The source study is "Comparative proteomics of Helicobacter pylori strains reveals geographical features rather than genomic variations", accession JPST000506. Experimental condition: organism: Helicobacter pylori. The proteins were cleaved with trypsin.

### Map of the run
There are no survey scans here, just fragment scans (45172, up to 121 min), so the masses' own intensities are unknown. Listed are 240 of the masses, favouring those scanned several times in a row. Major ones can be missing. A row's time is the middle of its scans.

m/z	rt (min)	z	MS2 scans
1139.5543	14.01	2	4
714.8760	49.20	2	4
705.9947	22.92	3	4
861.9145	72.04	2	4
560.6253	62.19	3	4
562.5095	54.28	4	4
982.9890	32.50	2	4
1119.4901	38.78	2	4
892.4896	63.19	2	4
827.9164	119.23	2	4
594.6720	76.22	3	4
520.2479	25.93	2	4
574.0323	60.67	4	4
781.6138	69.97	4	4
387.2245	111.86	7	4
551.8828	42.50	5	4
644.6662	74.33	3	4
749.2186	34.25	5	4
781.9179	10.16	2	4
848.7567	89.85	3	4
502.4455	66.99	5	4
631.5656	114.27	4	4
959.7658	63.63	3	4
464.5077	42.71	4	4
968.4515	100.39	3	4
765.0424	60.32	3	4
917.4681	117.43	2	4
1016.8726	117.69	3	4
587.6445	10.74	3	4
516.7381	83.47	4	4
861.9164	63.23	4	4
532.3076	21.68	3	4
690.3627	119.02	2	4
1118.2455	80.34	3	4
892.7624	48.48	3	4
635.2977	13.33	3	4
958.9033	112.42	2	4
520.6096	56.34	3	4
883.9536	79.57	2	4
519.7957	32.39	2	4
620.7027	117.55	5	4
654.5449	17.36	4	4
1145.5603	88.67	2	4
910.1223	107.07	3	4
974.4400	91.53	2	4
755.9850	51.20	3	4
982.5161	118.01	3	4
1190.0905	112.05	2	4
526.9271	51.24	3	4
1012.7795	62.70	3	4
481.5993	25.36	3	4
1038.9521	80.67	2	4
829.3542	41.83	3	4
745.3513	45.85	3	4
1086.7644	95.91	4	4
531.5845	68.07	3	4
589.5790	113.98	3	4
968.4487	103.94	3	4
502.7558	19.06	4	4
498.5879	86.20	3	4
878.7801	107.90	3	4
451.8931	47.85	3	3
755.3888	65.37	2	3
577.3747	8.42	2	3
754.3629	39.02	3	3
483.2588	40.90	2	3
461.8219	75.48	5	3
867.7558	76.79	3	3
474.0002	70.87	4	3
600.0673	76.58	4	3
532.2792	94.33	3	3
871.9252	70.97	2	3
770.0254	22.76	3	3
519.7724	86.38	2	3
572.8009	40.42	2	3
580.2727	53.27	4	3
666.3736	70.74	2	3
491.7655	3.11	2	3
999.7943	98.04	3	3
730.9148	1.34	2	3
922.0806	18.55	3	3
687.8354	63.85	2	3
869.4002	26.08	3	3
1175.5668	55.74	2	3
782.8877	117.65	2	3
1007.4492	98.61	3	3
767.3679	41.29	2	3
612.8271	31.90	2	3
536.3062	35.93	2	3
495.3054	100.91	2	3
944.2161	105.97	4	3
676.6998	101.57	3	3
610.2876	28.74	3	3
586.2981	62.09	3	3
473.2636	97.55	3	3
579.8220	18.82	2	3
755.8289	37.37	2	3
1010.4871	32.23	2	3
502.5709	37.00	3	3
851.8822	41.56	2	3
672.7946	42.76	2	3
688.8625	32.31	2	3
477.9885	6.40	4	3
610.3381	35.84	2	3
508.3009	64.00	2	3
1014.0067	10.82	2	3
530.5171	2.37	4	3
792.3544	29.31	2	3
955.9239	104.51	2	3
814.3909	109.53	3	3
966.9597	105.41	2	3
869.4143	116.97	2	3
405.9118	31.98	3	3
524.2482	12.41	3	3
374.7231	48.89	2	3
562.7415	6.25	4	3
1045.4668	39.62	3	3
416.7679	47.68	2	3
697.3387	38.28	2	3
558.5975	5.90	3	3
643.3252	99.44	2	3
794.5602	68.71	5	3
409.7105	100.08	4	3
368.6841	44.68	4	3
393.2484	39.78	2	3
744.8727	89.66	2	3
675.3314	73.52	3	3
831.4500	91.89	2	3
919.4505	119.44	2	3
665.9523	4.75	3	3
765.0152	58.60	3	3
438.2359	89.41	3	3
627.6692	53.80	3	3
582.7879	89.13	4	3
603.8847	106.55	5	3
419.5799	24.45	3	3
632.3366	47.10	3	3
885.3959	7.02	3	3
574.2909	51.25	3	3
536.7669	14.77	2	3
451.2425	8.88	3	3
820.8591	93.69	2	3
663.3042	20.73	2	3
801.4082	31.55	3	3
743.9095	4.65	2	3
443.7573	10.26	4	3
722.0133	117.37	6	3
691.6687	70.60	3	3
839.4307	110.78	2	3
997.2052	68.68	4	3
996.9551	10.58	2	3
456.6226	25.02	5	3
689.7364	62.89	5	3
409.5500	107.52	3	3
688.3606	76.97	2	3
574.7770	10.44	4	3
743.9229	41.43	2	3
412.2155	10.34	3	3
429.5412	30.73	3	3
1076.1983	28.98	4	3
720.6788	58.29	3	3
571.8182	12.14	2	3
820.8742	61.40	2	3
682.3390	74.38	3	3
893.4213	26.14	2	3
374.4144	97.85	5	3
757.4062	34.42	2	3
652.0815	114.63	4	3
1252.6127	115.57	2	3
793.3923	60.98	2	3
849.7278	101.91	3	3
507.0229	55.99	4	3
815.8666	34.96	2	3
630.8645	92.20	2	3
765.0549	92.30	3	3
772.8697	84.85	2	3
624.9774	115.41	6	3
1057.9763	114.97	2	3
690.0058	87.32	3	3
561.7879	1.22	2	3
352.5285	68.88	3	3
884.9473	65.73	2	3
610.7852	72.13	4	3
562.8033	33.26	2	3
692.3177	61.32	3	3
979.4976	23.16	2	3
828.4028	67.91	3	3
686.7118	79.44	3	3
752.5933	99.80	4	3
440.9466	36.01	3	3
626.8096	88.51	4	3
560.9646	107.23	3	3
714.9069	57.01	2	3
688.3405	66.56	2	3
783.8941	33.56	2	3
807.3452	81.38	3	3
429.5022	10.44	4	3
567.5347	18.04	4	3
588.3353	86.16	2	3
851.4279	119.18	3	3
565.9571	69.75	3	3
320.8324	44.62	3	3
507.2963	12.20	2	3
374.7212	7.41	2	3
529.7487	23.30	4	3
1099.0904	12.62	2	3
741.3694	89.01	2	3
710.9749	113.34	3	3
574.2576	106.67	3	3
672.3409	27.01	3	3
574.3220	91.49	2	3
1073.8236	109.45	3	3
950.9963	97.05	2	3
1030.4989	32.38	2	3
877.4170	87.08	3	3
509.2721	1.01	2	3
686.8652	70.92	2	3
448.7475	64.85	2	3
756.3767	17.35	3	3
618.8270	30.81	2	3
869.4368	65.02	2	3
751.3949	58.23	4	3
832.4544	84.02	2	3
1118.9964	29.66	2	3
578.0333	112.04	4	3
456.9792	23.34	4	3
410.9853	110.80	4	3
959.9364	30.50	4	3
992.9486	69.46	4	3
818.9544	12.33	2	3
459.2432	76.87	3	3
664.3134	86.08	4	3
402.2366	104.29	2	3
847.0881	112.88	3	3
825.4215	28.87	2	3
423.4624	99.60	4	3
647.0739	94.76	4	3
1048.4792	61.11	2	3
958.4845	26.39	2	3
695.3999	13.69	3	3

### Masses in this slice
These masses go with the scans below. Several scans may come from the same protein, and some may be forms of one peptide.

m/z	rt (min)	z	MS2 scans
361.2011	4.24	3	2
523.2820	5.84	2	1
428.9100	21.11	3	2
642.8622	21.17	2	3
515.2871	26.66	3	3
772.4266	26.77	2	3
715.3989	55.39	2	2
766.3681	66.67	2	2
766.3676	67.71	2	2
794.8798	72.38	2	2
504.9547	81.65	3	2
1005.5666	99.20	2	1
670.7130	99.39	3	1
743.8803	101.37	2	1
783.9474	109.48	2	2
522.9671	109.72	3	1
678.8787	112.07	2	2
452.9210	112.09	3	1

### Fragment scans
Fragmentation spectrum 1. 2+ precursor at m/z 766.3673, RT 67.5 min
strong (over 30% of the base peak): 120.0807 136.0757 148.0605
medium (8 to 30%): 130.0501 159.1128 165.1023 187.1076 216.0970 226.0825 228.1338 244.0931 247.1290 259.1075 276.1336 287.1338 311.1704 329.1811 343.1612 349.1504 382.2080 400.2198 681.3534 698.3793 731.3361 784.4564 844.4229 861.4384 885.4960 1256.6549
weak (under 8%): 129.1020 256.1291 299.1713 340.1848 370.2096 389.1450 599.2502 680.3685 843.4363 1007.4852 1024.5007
Ions assigned:
136.08  imm Y
148.06  y1+
247.13  y2+
228.13  b2+
159.11  SV-CO internal
349.15  NAY internal
400.22  b4+
382.21  b4-H2O+
187.11  SV internal
844.42  b8-NH3+
698.38  b7+
329.18  b3+
287.13  NTA internal
861.44  b8+
311.17  b3-H2O+
681.35  b7-NH3+
130.05  y1-H2O+
216.10  NT internal
299.17  AIN internal
843.44  b8-H2O+
1024.50  b9+
370.21  AINA internal
680.37  b7-H2O+
1007.49  b9-NH3+
Top candidate: INTAINAYYSSSVE, probability 0.99

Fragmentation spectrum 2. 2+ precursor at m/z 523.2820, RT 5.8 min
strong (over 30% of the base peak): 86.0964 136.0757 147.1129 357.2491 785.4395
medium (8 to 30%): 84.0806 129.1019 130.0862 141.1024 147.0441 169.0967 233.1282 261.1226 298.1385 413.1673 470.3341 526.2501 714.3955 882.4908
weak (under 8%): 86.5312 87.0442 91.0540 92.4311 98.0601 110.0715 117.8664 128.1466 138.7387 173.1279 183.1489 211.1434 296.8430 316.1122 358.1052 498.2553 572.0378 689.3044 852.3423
Ions assigned:
136.08  imm Y
785.44  y7+
357.25  y3+
147.11  y1+
86.10  imm L/I
233.13  a2+
129.10  y1-H2O+
84.08  imm K-NH3
169.10  PA internal
141.10  PA-CO internal
470.33  y4+
882.49  y8+
130.09  y1-NH3+
413.17  PAED internal
714.40  y6+
526.25  PAEDL internal
261.12  b2+
298.14  PAE internal
183.15  LP-CO internal
689.30  b6+
211.14  LP internal
316.11  AED internal
Top candidate: YPAEDLPIK, probability 0.99

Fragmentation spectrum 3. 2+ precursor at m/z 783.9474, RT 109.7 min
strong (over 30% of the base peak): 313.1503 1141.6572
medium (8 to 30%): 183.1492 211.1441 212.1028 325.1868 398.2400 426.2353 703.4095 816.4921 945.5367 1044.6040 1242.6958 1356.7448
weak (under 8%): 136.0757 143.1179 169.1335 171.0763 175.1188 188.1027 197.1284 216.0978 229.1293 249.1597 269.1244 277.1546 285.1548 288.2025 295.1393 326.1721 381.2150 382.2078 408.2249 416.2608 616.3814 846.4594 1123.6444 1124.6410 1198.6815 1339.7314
Ions assigned:
1141.66  y10+
313.15  PNT internal
212.10  PN internal
945.54  y8+
703.41  y6+
816.49  y7+
426.24  b4+
1356.74  y12+
183.15  a2+
1044.60  y9+
211.14  b2+
1242.70  y11+
398.24  a4+
325.19  b3+
295.14  PNT-H2O internal
408.22  b4-H2O+
169.13  PV-CO internal
616.38  y5+
175.12  y1+
197.13  PV internal
216.10  NT internal
1339.73  y12-NH3+
326.17  PVE internal
416.26  y3+
1124.64  y10-H2O+ 13C
188.10  NT-CO internal
1123.64  y10-H2O+
288.20  y2+
Top candidate: LPNTPVELSSIQLR, probability 0.99

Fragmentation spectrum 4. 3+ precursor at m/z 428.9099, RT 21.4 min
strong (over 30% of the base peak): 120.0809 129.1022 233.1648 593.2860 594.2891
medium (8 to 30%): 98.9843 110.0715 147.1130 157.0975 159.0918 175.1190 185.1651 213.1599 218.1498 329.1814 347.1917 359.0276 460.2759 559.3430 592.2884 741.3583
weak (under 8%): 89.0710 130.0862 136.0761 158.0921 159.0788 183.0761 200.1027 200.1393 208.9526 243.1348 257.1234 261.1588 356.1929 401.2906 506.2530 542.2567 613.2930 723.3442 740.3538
Ions assigned:
129.10  y1-H2O+
218.15  y2+
559.34  y5+
460.28  y4+
147.11  y1+
329.18  y3-H2O+
347.19  y3+
130.09  y1-NH3+
200.10  b2+
613.29  b7+
183.08  b2-NH3+
257.12  b3+
356.19  b4+
200.14  y2-H2O+
542.26  b6+
Top candidate: AQGVADAIVIEAK, probability 0.99

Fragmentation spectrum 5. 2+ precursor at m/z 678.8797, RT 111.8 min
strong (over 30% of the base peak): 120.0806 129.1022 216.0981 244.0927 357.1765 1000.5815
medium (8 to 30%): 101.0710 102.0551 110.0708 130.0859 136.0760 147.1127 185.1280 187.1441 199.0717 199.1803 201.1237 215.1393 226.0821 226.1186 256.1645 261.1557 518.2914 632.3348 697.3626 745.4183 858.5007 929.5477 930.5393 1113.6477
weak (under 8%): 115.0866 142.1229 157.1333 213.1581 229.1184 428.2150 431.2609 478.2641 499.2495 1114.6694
Ions assigned:
244.09  b2+
216.10  a2+
357.18  b3+
1000.58  y10+
129.10  y1-H2O+
632.33  y6+
929.55  y9+
226.08  b2-H2O+
102.06  imm E
261.16  y2+
745.42  y7+
147.11  y1+
858.50  y8+
130.09  y1-NH3+
256.16  IAA internal
1113.65  y11+
185.13  IA internal
518.29  y5+
428.22  b4+
431.26  y4+
157.13  IA-CO internal
499.25  b5+
Top candidate: NEIAALINSGINK, probability 0.99

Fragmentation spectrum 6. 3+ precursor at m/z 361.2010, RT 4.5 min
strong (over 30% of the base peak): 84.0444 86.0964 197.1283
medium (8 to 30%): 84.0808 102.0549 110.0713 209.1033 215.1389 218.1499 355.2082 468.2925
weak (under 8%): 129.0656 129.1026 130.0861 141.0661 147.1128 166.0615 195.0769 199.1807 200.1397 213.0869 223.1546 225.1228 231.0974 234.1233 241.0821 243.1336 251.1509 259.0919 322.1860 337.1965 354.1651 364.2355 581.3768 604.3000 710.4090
Ions assigned:
86.10  imm L/I
84.04  imm E-H2O
102.05  a1+
110.07  imm H
355.21  y3+
209.10  HA internal
215.14  a2+
468.29  y4+
218.15  y2+
84.08  imm K-NH3
147.11  y1+
129.10  y1-H2O+
251.15  LH internal
225.12  b2-H2O+
581.38  y5+
130.09  y1-NH3+
231.10  EE-CO internal
241.08  EE-H2O internal
243.13  b2+
364.24  LLH internal
259.09  EE internal
322.19  LHA internal
337.20  y3-H2O+
354.17  b3-H2O+
200.14  y2-H2O+
223.15  LH-CO internal
Top candidate: ELEELLHAK, probability 0.99

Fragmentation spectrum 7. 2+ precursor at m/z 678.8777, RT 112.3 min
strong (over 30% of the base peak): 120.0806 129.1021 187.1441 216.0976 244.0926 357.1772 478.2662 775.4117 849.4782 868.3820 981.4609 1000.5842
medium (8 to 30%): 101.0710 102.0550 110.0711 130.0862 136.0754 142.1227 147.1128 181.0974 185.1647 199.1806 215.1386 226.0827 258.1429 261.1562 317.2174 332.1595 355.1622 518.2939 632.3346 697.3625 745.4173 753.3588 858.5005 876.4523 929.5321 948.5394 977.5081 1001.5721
Same precursor as scan 5. The peaks in common include scan 5's y1+, y2+, y5+, y6+, y7+, y8+, y9+ and y10+.
Ions assigned:
244.09  b2+
129.10  y1-H2O+
216.10  a2+
357.18  b3+
1000.58  y10+
632.33  y6+
745.42  y7+
147.11  y1+
929.53  y9+
102.06  imm E
518.29  y5+
130.09  y1-NH3+
226.08  b2-H2O+
258.14  SGI internal
858.50  y8+
261.16  y2+
Top candidate: NEIAALINSGINK, probability 0.99

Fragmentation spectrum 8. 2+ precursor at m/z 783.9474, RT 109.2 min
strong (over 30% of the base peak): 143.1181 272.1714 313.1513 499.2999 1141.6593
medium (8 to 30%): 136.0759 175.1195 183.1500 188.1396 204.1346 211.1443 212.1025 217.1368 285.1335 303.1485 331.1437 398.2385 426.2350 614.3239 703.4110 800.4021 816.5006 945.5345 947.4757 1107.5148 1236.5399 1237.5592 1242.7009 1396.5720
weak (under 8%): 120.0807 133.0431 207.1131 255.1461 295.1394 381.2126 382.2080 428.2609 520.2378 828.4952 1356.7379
Same precursor as scan 3. Recurring here: that scan's b4+, y1+, y6+, y7+, y8+, y10+, y11+ and y12+.
Ions assigned:
1141.66  y10+
313.15  PNT internal
816.50  y7+
945.53  y8+
426.24  b4+
703.41  y6+
175.12  y1+
183.15  a2+
1242.70  y11+
398.24  a4+
211.14  b2+
295.14  PNT-H2O internal
1356.74  y12+
Top candidate: LPNTPVELSSIQLR, probability 0.99

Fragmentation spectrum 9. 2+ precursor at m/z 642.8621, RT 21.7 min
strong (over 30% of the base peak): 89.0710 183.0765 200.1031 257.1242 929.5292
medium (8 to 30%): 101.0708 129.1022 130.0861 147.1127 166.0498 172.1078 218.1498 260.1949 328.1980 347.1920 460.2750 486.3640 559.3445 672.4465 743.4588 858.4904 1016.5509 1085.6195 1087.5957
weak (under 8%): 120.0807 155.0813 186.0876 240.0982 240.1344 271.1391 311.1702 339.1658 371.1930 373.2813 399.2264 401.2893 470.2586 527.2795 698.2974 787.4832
The same neutral mass as scan 4, in a different charge state and at about the same time. Shared peaks include scan 4's b2+, b3+, y1+, y2+, y3+, y4+ and y5+.
Ions assigned:
200.10  b2+
183.08  b2-NH3+
257.12  b3+
929.53  y9+
1085.62  y11+
129.10  y1-H2O+
147.11  y1+
460.28  y4+
218.15  y2+
559.34  y5+
101.07  imm Q
130.09  y1-NH3+
858.49  y8+
172.11  a2+
743.46  y7+
347.19  y3+
371.19  ADAI internal
240.10  b3-NH3+
186.09  QG internal
339.17  b4-NH3+
399.23  DAIV internal
Top candidate: AQGVADAIVIEAK, probability 0.99
Further peaks fit a co-eluting peptide: AQANDDSVLILK (2+), giving y2+ 260.19, b3+ 271.14, y3+ 373.28, y4+ 486.36, y10+ 1087.60

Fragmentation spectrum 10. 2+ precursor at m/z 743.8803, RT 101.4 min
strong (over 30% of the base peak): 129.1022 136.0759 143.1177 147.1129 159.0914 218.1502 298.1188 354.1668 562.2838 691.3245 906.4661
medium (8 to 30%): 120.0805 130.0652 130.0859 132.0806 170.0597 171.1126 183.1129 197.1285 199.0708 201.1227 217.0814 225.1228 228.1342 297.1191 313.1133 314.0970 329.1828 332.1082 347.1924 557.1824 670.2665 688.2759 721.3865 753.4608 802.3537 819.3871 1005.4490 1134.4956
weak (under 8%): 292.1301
Ions assigned:
147.11  y1+
129.10  y1-H2O+
906.47  y8+
354.17  b3+
225.12  b2+
120.08  imm F
130.09  y1-NH3+
197.13  a2+
721.39  y6+
Top candidate: [Gln->pyro-Glu]-QIEVQGQFNEALK, probability 0.90
Further peaks fit a co-eluting peptide: ENSEDIYAGIEWQEGSAEAK (3+), giving y2+ 218.15, y3+ 347.19, y6+ 562.28, b6+ 688.28, y7+ 691.32, y8+ 819.39

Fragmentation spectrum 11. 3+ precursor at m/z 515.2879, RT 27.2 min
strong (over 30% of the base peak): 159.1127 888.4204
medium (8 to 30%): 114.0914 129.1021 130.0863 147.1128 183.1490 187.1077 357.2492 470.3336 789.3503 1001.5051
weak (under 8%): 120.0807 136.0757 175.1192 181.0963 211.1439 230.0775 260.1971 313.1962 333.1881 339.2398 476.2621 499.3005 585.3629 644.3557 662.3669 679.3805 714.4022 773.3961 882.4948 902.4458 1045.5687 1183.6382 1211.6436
Against scan 2, the neutral mass is about 498.29 Da heavier. Recurring here: that scan's y1+, y3+, y4+, y6+ and y8+.
Ions assigned:
159.11  a2+
357.25  y3+
187.11  b2+
147.11  y1+
470.33  y4+
183.15  LP-CO internal
129.10  y1-H2O+
130.09  y1-NH3+
211.14  LP internal
1183.64  y10-H2O+
313.20  VGR internal
260.20  y2+
136.08  imm Y
882.49  y8+
679.38  y12++
585.36  y5+
714.40  y6+
1045.57  y9+
476.26  VGRY internal
644.36  b6-H2O+
499.30  b5+
339.24  y3-H2O+
662.37  b6+
Top candidate: SVVGRYPAEDLPIK, probability 0.99

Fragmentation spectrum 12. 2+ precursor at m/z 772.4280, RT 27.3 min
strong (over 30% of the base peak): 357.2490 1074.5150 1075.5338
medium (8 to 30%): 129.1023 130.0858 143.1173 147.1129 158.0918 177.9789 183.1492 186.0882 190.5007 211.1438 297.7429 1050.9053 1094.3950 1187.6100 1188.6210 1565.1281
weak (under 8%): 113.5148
Relative to scan 2, the neutral mass is about 498.29 Da heavier. Recurring here: scan 2's y1+ and y3+. Shifted by that mass: scan 2's b6+ to 1187.61 (b11+ here).
Ions assigned:
1074.52  b10+
357.25  y3+
147.11  y1+
1188.62  b11+ 13C
1187.61  b11+
129.10  y1-H2O+
183.15  LP-CO internal
130.09  y1-NH3+
211.14  LP internal
Top candidate: SVVGRYPAEDLPIK, probability 0.60; alternatively something unlisted, probability 0.40

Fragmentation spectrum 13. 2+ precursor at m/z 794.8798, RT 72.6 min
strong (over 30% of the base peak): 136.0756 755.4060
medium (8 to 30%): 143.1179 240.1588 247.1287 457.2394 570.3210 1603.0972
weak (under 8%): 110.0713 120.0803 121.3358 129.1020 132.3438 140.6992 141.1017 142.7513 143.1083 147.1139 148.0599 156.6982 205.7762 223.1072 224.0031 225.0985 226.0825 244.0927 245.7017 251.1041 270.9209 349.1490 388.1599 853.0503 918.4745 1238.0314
Ions assigned:
136.08  imm Y
755.41  b7+
143.12  a1+
457.24  b4+
570.32  b5+
247.13  y2+
918.47  b8+
251.10  YS internal
223.11  YS-CO internal
349.15  NAY internal
148.06  y1+
Top candidate: [Carbamidomethyl]-INTAINAYYSSSVE, probability 0.40; alternatively something unlisted, probability 0.60

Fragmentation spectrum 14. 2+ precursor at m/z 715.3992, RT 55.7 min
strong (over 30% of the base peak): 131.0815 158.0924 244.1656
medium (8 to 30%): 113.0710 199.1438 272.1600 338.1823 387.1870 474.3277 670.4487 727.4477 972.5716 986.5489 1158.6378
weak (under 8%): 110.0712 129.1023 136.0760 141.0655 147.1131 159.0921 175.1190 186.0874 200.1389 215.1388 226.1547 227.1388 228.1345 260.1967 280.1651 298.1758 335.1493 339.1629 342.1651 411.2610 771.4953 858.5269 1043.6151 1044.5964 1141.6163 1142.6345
Ions assigned: none
Top candidate: none found

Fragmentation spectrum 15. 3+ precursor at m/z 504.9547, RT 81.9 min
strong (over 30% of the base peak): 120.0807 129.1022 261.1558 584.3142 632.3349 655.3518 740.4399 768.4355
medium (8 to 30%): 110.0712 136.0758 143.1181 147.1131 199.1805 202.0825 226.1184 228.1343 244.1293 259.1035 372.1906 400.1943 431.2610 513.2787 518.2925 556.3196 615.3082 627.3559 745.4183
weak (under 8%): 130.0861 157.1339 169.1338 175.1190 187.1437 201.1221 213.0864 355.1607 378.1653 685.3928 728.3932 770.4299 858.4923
Compared with scan 5, this peptide measures about 156.10 Da heavier. Recurring here: that scan's y1+, y2+, y4+, y5+, y6+ and y7+. Shifted by that mass: scan 5's b2+ to 400.19 (b3+ here), b3+ to 513.28 (b4+ here), b4+ to 584.31 (b5+ here), b5+ to 655.35 (b6+ here).
Ions assigned:
655.35  b6+
768.44  b7+
129.10  y1-H2O+
632.33  y6+
584.31  b5+
740.44  a7+
261.16  y2+
745.42  y7+
518.29  y5+
627.36  a6+
400.19  b3+
513.28  b4+
259.10  NSG internal
615.31  y6-NH3+
202.08  NS internal
147.11  y1+
431.26  y4+
556.32  a5+
244.13  y2-NH3+
372.19  INSG internal
228.13  IN internal
130.09  y1-NH3+
728.39  y7-NH3+
Top candidate: RNEIAALINSGINK, probability 0.99

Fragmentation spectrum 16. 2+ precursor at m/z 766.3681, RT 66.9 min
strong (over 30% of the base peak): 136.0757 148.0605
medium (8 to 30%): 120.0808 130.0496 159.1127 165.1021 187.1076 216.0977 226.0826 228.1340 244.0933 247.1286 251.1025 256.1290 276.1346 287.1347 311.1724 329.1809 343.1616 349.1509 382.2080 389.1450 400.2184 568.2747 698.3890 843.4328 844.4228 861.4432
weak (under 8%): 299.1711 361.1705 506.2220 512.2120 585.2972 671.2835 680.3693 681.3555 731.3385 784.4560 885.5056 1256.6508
Same precursor as scan 1. Shared peaks include scan 1's b2+, b3+, b4+, b7+, b8+, y1+ and y2+.
Ions assigned:
136.08  imm Y
148.06  y1+
247.13  y2+
400.22  b4+
228.13  b2+
844.42  b8-NH3+
329.18  b3+
159.11  SV-CO internal
382.21  b4-H2O+
349.15  NAY internal
311.17  b3-H2O+
130.05  y1-H2O+
698.39  b7+
861.44  b8+
216.10  NT internal
187.11  SV internal
287.13  NTA internal
843.43  b8-H2O+
251.10  YS internal
681.36  b7-NH3+
299.17  AIN internal
680.37  b7-H2O+
671.28  y6+
361.17  SSSV internal
512.21  NAYY internal
Top candidate: INTAINAYYSSSVE, probability 0.99

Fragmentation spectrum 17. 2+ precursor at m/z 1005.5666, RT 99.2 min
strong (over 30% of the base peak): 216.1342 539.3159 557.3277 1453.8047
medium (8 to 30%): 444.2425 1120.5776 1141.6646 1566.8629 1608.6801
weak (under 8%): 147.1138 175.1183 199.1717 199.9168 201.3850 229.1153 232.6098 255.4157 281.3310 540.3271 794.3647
Ions assigned:
1453.80  y13+
216.13  SK internal
539.32  b5-H2O+
557.33  b5+
1141.66  y10+
1566.86  y14+
444.24  b4+
175.12  y1+
229.12  b2+
Top candidate: EVSKLPNTPVELSSIQLR, probability 0.90

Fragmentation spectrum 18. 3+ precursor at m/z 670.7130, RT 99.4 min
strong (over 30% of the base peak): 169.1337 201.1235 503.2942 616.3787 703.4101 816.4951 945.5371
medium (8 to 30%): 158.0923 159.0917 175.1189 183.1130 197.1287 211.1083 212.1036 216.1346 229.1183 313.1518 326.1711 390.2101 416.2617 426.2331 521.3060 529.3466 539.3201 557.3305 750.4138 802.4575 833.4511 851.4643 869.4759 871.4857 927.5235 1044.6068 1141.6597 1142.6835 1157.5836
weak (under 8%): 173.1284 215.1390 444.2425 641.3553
Same neutral mass as scan 17, at another charge and at about the same time. Shared peaks include that scan's b2+, b4+, b5+, y1+ and y10+.
Ions assigned:
703.41  y6+
945.54  y8+
616.38  y5+
201.12  a2+
816.50  y7+
169.13  PV-CO internal
1141.66  y10+
539.32  b5-H2O+
197.13  PV internal
326.17  PVE internal
851.46  b8-H2O+
416.26  y3+
216.13  SK internal
175.12  y1+
158.09  y1-NH3+
529.35  y4+
1044.61  y9+
229.12  b2+
869.48  b8+
313.15  PNT internal
212.10  PN internal
426.23  b4-H2O+
211.11  b2-H2O+
557.33  b5+
927.52  y8-H2O+
750.41  b7-H2O+
444.24  b4+
Top candidate: EVSKLPNTPVELSSIQLR, probability 0.99

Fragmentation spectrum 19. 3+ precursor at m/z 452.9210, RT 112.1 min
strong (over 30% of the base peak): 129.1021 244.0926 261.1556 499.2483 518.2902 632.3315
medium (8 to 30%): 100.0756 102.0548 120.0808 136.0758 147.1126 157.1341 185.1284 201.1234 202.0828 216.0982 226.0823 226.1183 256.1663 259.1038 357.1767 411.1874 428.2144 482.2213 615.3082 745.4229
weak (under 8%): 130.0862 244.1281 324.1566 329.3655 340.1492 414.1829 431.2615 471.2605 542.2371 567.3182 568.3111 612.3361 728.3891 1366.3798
The same neutral mass as scan 7, in a different charge state and at about the same time. Shared peaks include scan 7's b2+, b3+, y1+, y2+, y5+, y6+ and y7+.
Ions assigned:
129.10  y1-H2O+
632.33  y6+
244.09  b2+
261.16  y2+
499.25  b5+
518.29  y5+
357.18  b3+
147.11  y1+
216.10  a2+
615.31  y6-NH3+
259.10  NSG internal
202.08  NS internal
428.21  b4+
482.22  b5-NH3+
185.13  IA internal
102.05  imm E
411.19  b4-NH3+
745.42  y7+
226.08  b2-H2O+
157.13  IA-CO internal
256.17  IAA internal
728.39  y7-NH3+
431.26  y4+
130.09  y1-NH3+
244.13  y2-NH3+
340.15  b3-NH3+
612.34  b6+
Top candidate: NEIAALINSGINK, probability 0.99

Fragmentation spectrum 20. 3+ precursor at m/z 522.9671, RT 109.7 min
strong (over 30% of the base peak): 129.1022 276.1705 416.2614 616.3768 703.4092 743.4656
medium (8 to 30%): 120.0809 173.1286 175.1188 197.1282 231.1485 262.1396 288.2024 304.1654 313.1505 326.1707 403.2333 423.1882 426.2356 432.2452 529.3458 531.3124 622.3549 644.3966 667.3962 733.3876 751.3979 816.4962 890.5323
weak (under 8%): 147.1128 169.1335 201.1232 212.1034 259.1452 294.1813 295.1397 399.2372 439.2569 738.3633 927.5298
Same neutral mass as scan 3, at another charge and at about the same time. The peaks in common include that scan's b4+, y1+, y2+, y3+, y5+, y6+ and y7+.
Ions assigned:
703.41  y6+
616.38  y5+
416.26  y3+
751.40  b7+
529.35  y4+
175.12  y1+
313.15  PNT internal
426.24  b4+
816.50  y7+
622.35  b6+
733.39  b7-H2O+
288.20  y2+
326.17  PVE internal
295.14  PNT-H2O internal
439.26  PVEL internal
399.24  y3-NH3+
927.53  y8-H2O+
Top candidate: LPNTPVELSSIQLR, probability 0.99

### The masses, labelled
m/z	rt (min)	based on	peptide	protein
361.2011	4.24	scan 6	ELEELLHAK	rpmC
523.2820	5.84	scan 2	YPAEDLPIK	Band 7 domain-containing protein (A0A024C3S1)
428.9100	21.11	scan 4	AQGVADAIVIEAK	Band 7 domain-containing protein (A0A024C3S1)
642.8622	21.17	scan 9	AQGVADAIVIEAK	Band 7 domain-containing protein (A0A024C3S1)
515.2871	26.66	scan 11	SVVGRYPAEDLPIK	Band 7 domain-containing protein (A0A024C3S1)
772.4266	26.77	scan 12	SVVGRYPAEDLPIK (uncertain)	Band 7 domain-containing protein (A0A024C3S1), if the peptide is right
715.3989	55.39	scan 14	no label	-
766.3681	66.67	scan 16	INTAINAYYSSSVE	rpmC
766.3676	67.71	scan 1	INTAINAYYSSSVE	rpmC
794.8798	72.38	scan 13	[Carbamidomethyl]-INTAINAYYSSSVE (only a guess)	rpmC, if the peptide is right
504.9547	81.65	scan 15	RNEIAALINSGINK	Band 7 domain-containing protein (A0A024C3S1)
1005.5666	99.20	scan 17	EVSKLPNTPVELSSIQLR	Band 7 domain-containing protein (A0A024C3S1)
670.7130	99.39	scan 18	EVSKLPNTPVELSSIQLR	Band 7 domain-containing protein (A0A024C3S1)
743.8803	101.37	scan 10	[Gln->pyro-Glu]-QIEVQGQFNEALK	Band 7 domain-containing protein (A0A024C3S1)
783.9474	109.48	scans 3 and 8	LPNTPVELSSIQLR	Band 7 domain-containing protein (A0A024C3S1)
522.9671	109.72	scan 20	LPNTPVELSSIQLR	Band 7 domain-containing protein (A0A024C3S1)
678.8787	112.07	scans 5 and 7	NEIAALINSGINK	Band 7 domain-containing protein (A0A024C3S1)
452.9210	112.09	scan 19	NEIAALINSGINK	Band 7 domain-containing protein (A0A024C3S1)

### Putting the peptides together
- Scans 1, 6 and 16: 2 peptides of Large ribosomal subunit protein uL29 (rpmC, Q9ZJS1). These scans cover residues 13-21 and 53-66 of its 66 residues. Scan 13 may belong here too.
- Scans 2, 3, 4, 5, 7, 8, 9, 10, 11, 15, 17, 18, 19 and 20: 8 peptides of Band 7 domain-containing protein (BIZ48_00650, A0A024C3S1). These scans cover residues 181-226, 280-292 and 314-326 of its 362 residues. Scan 12 may belong here too.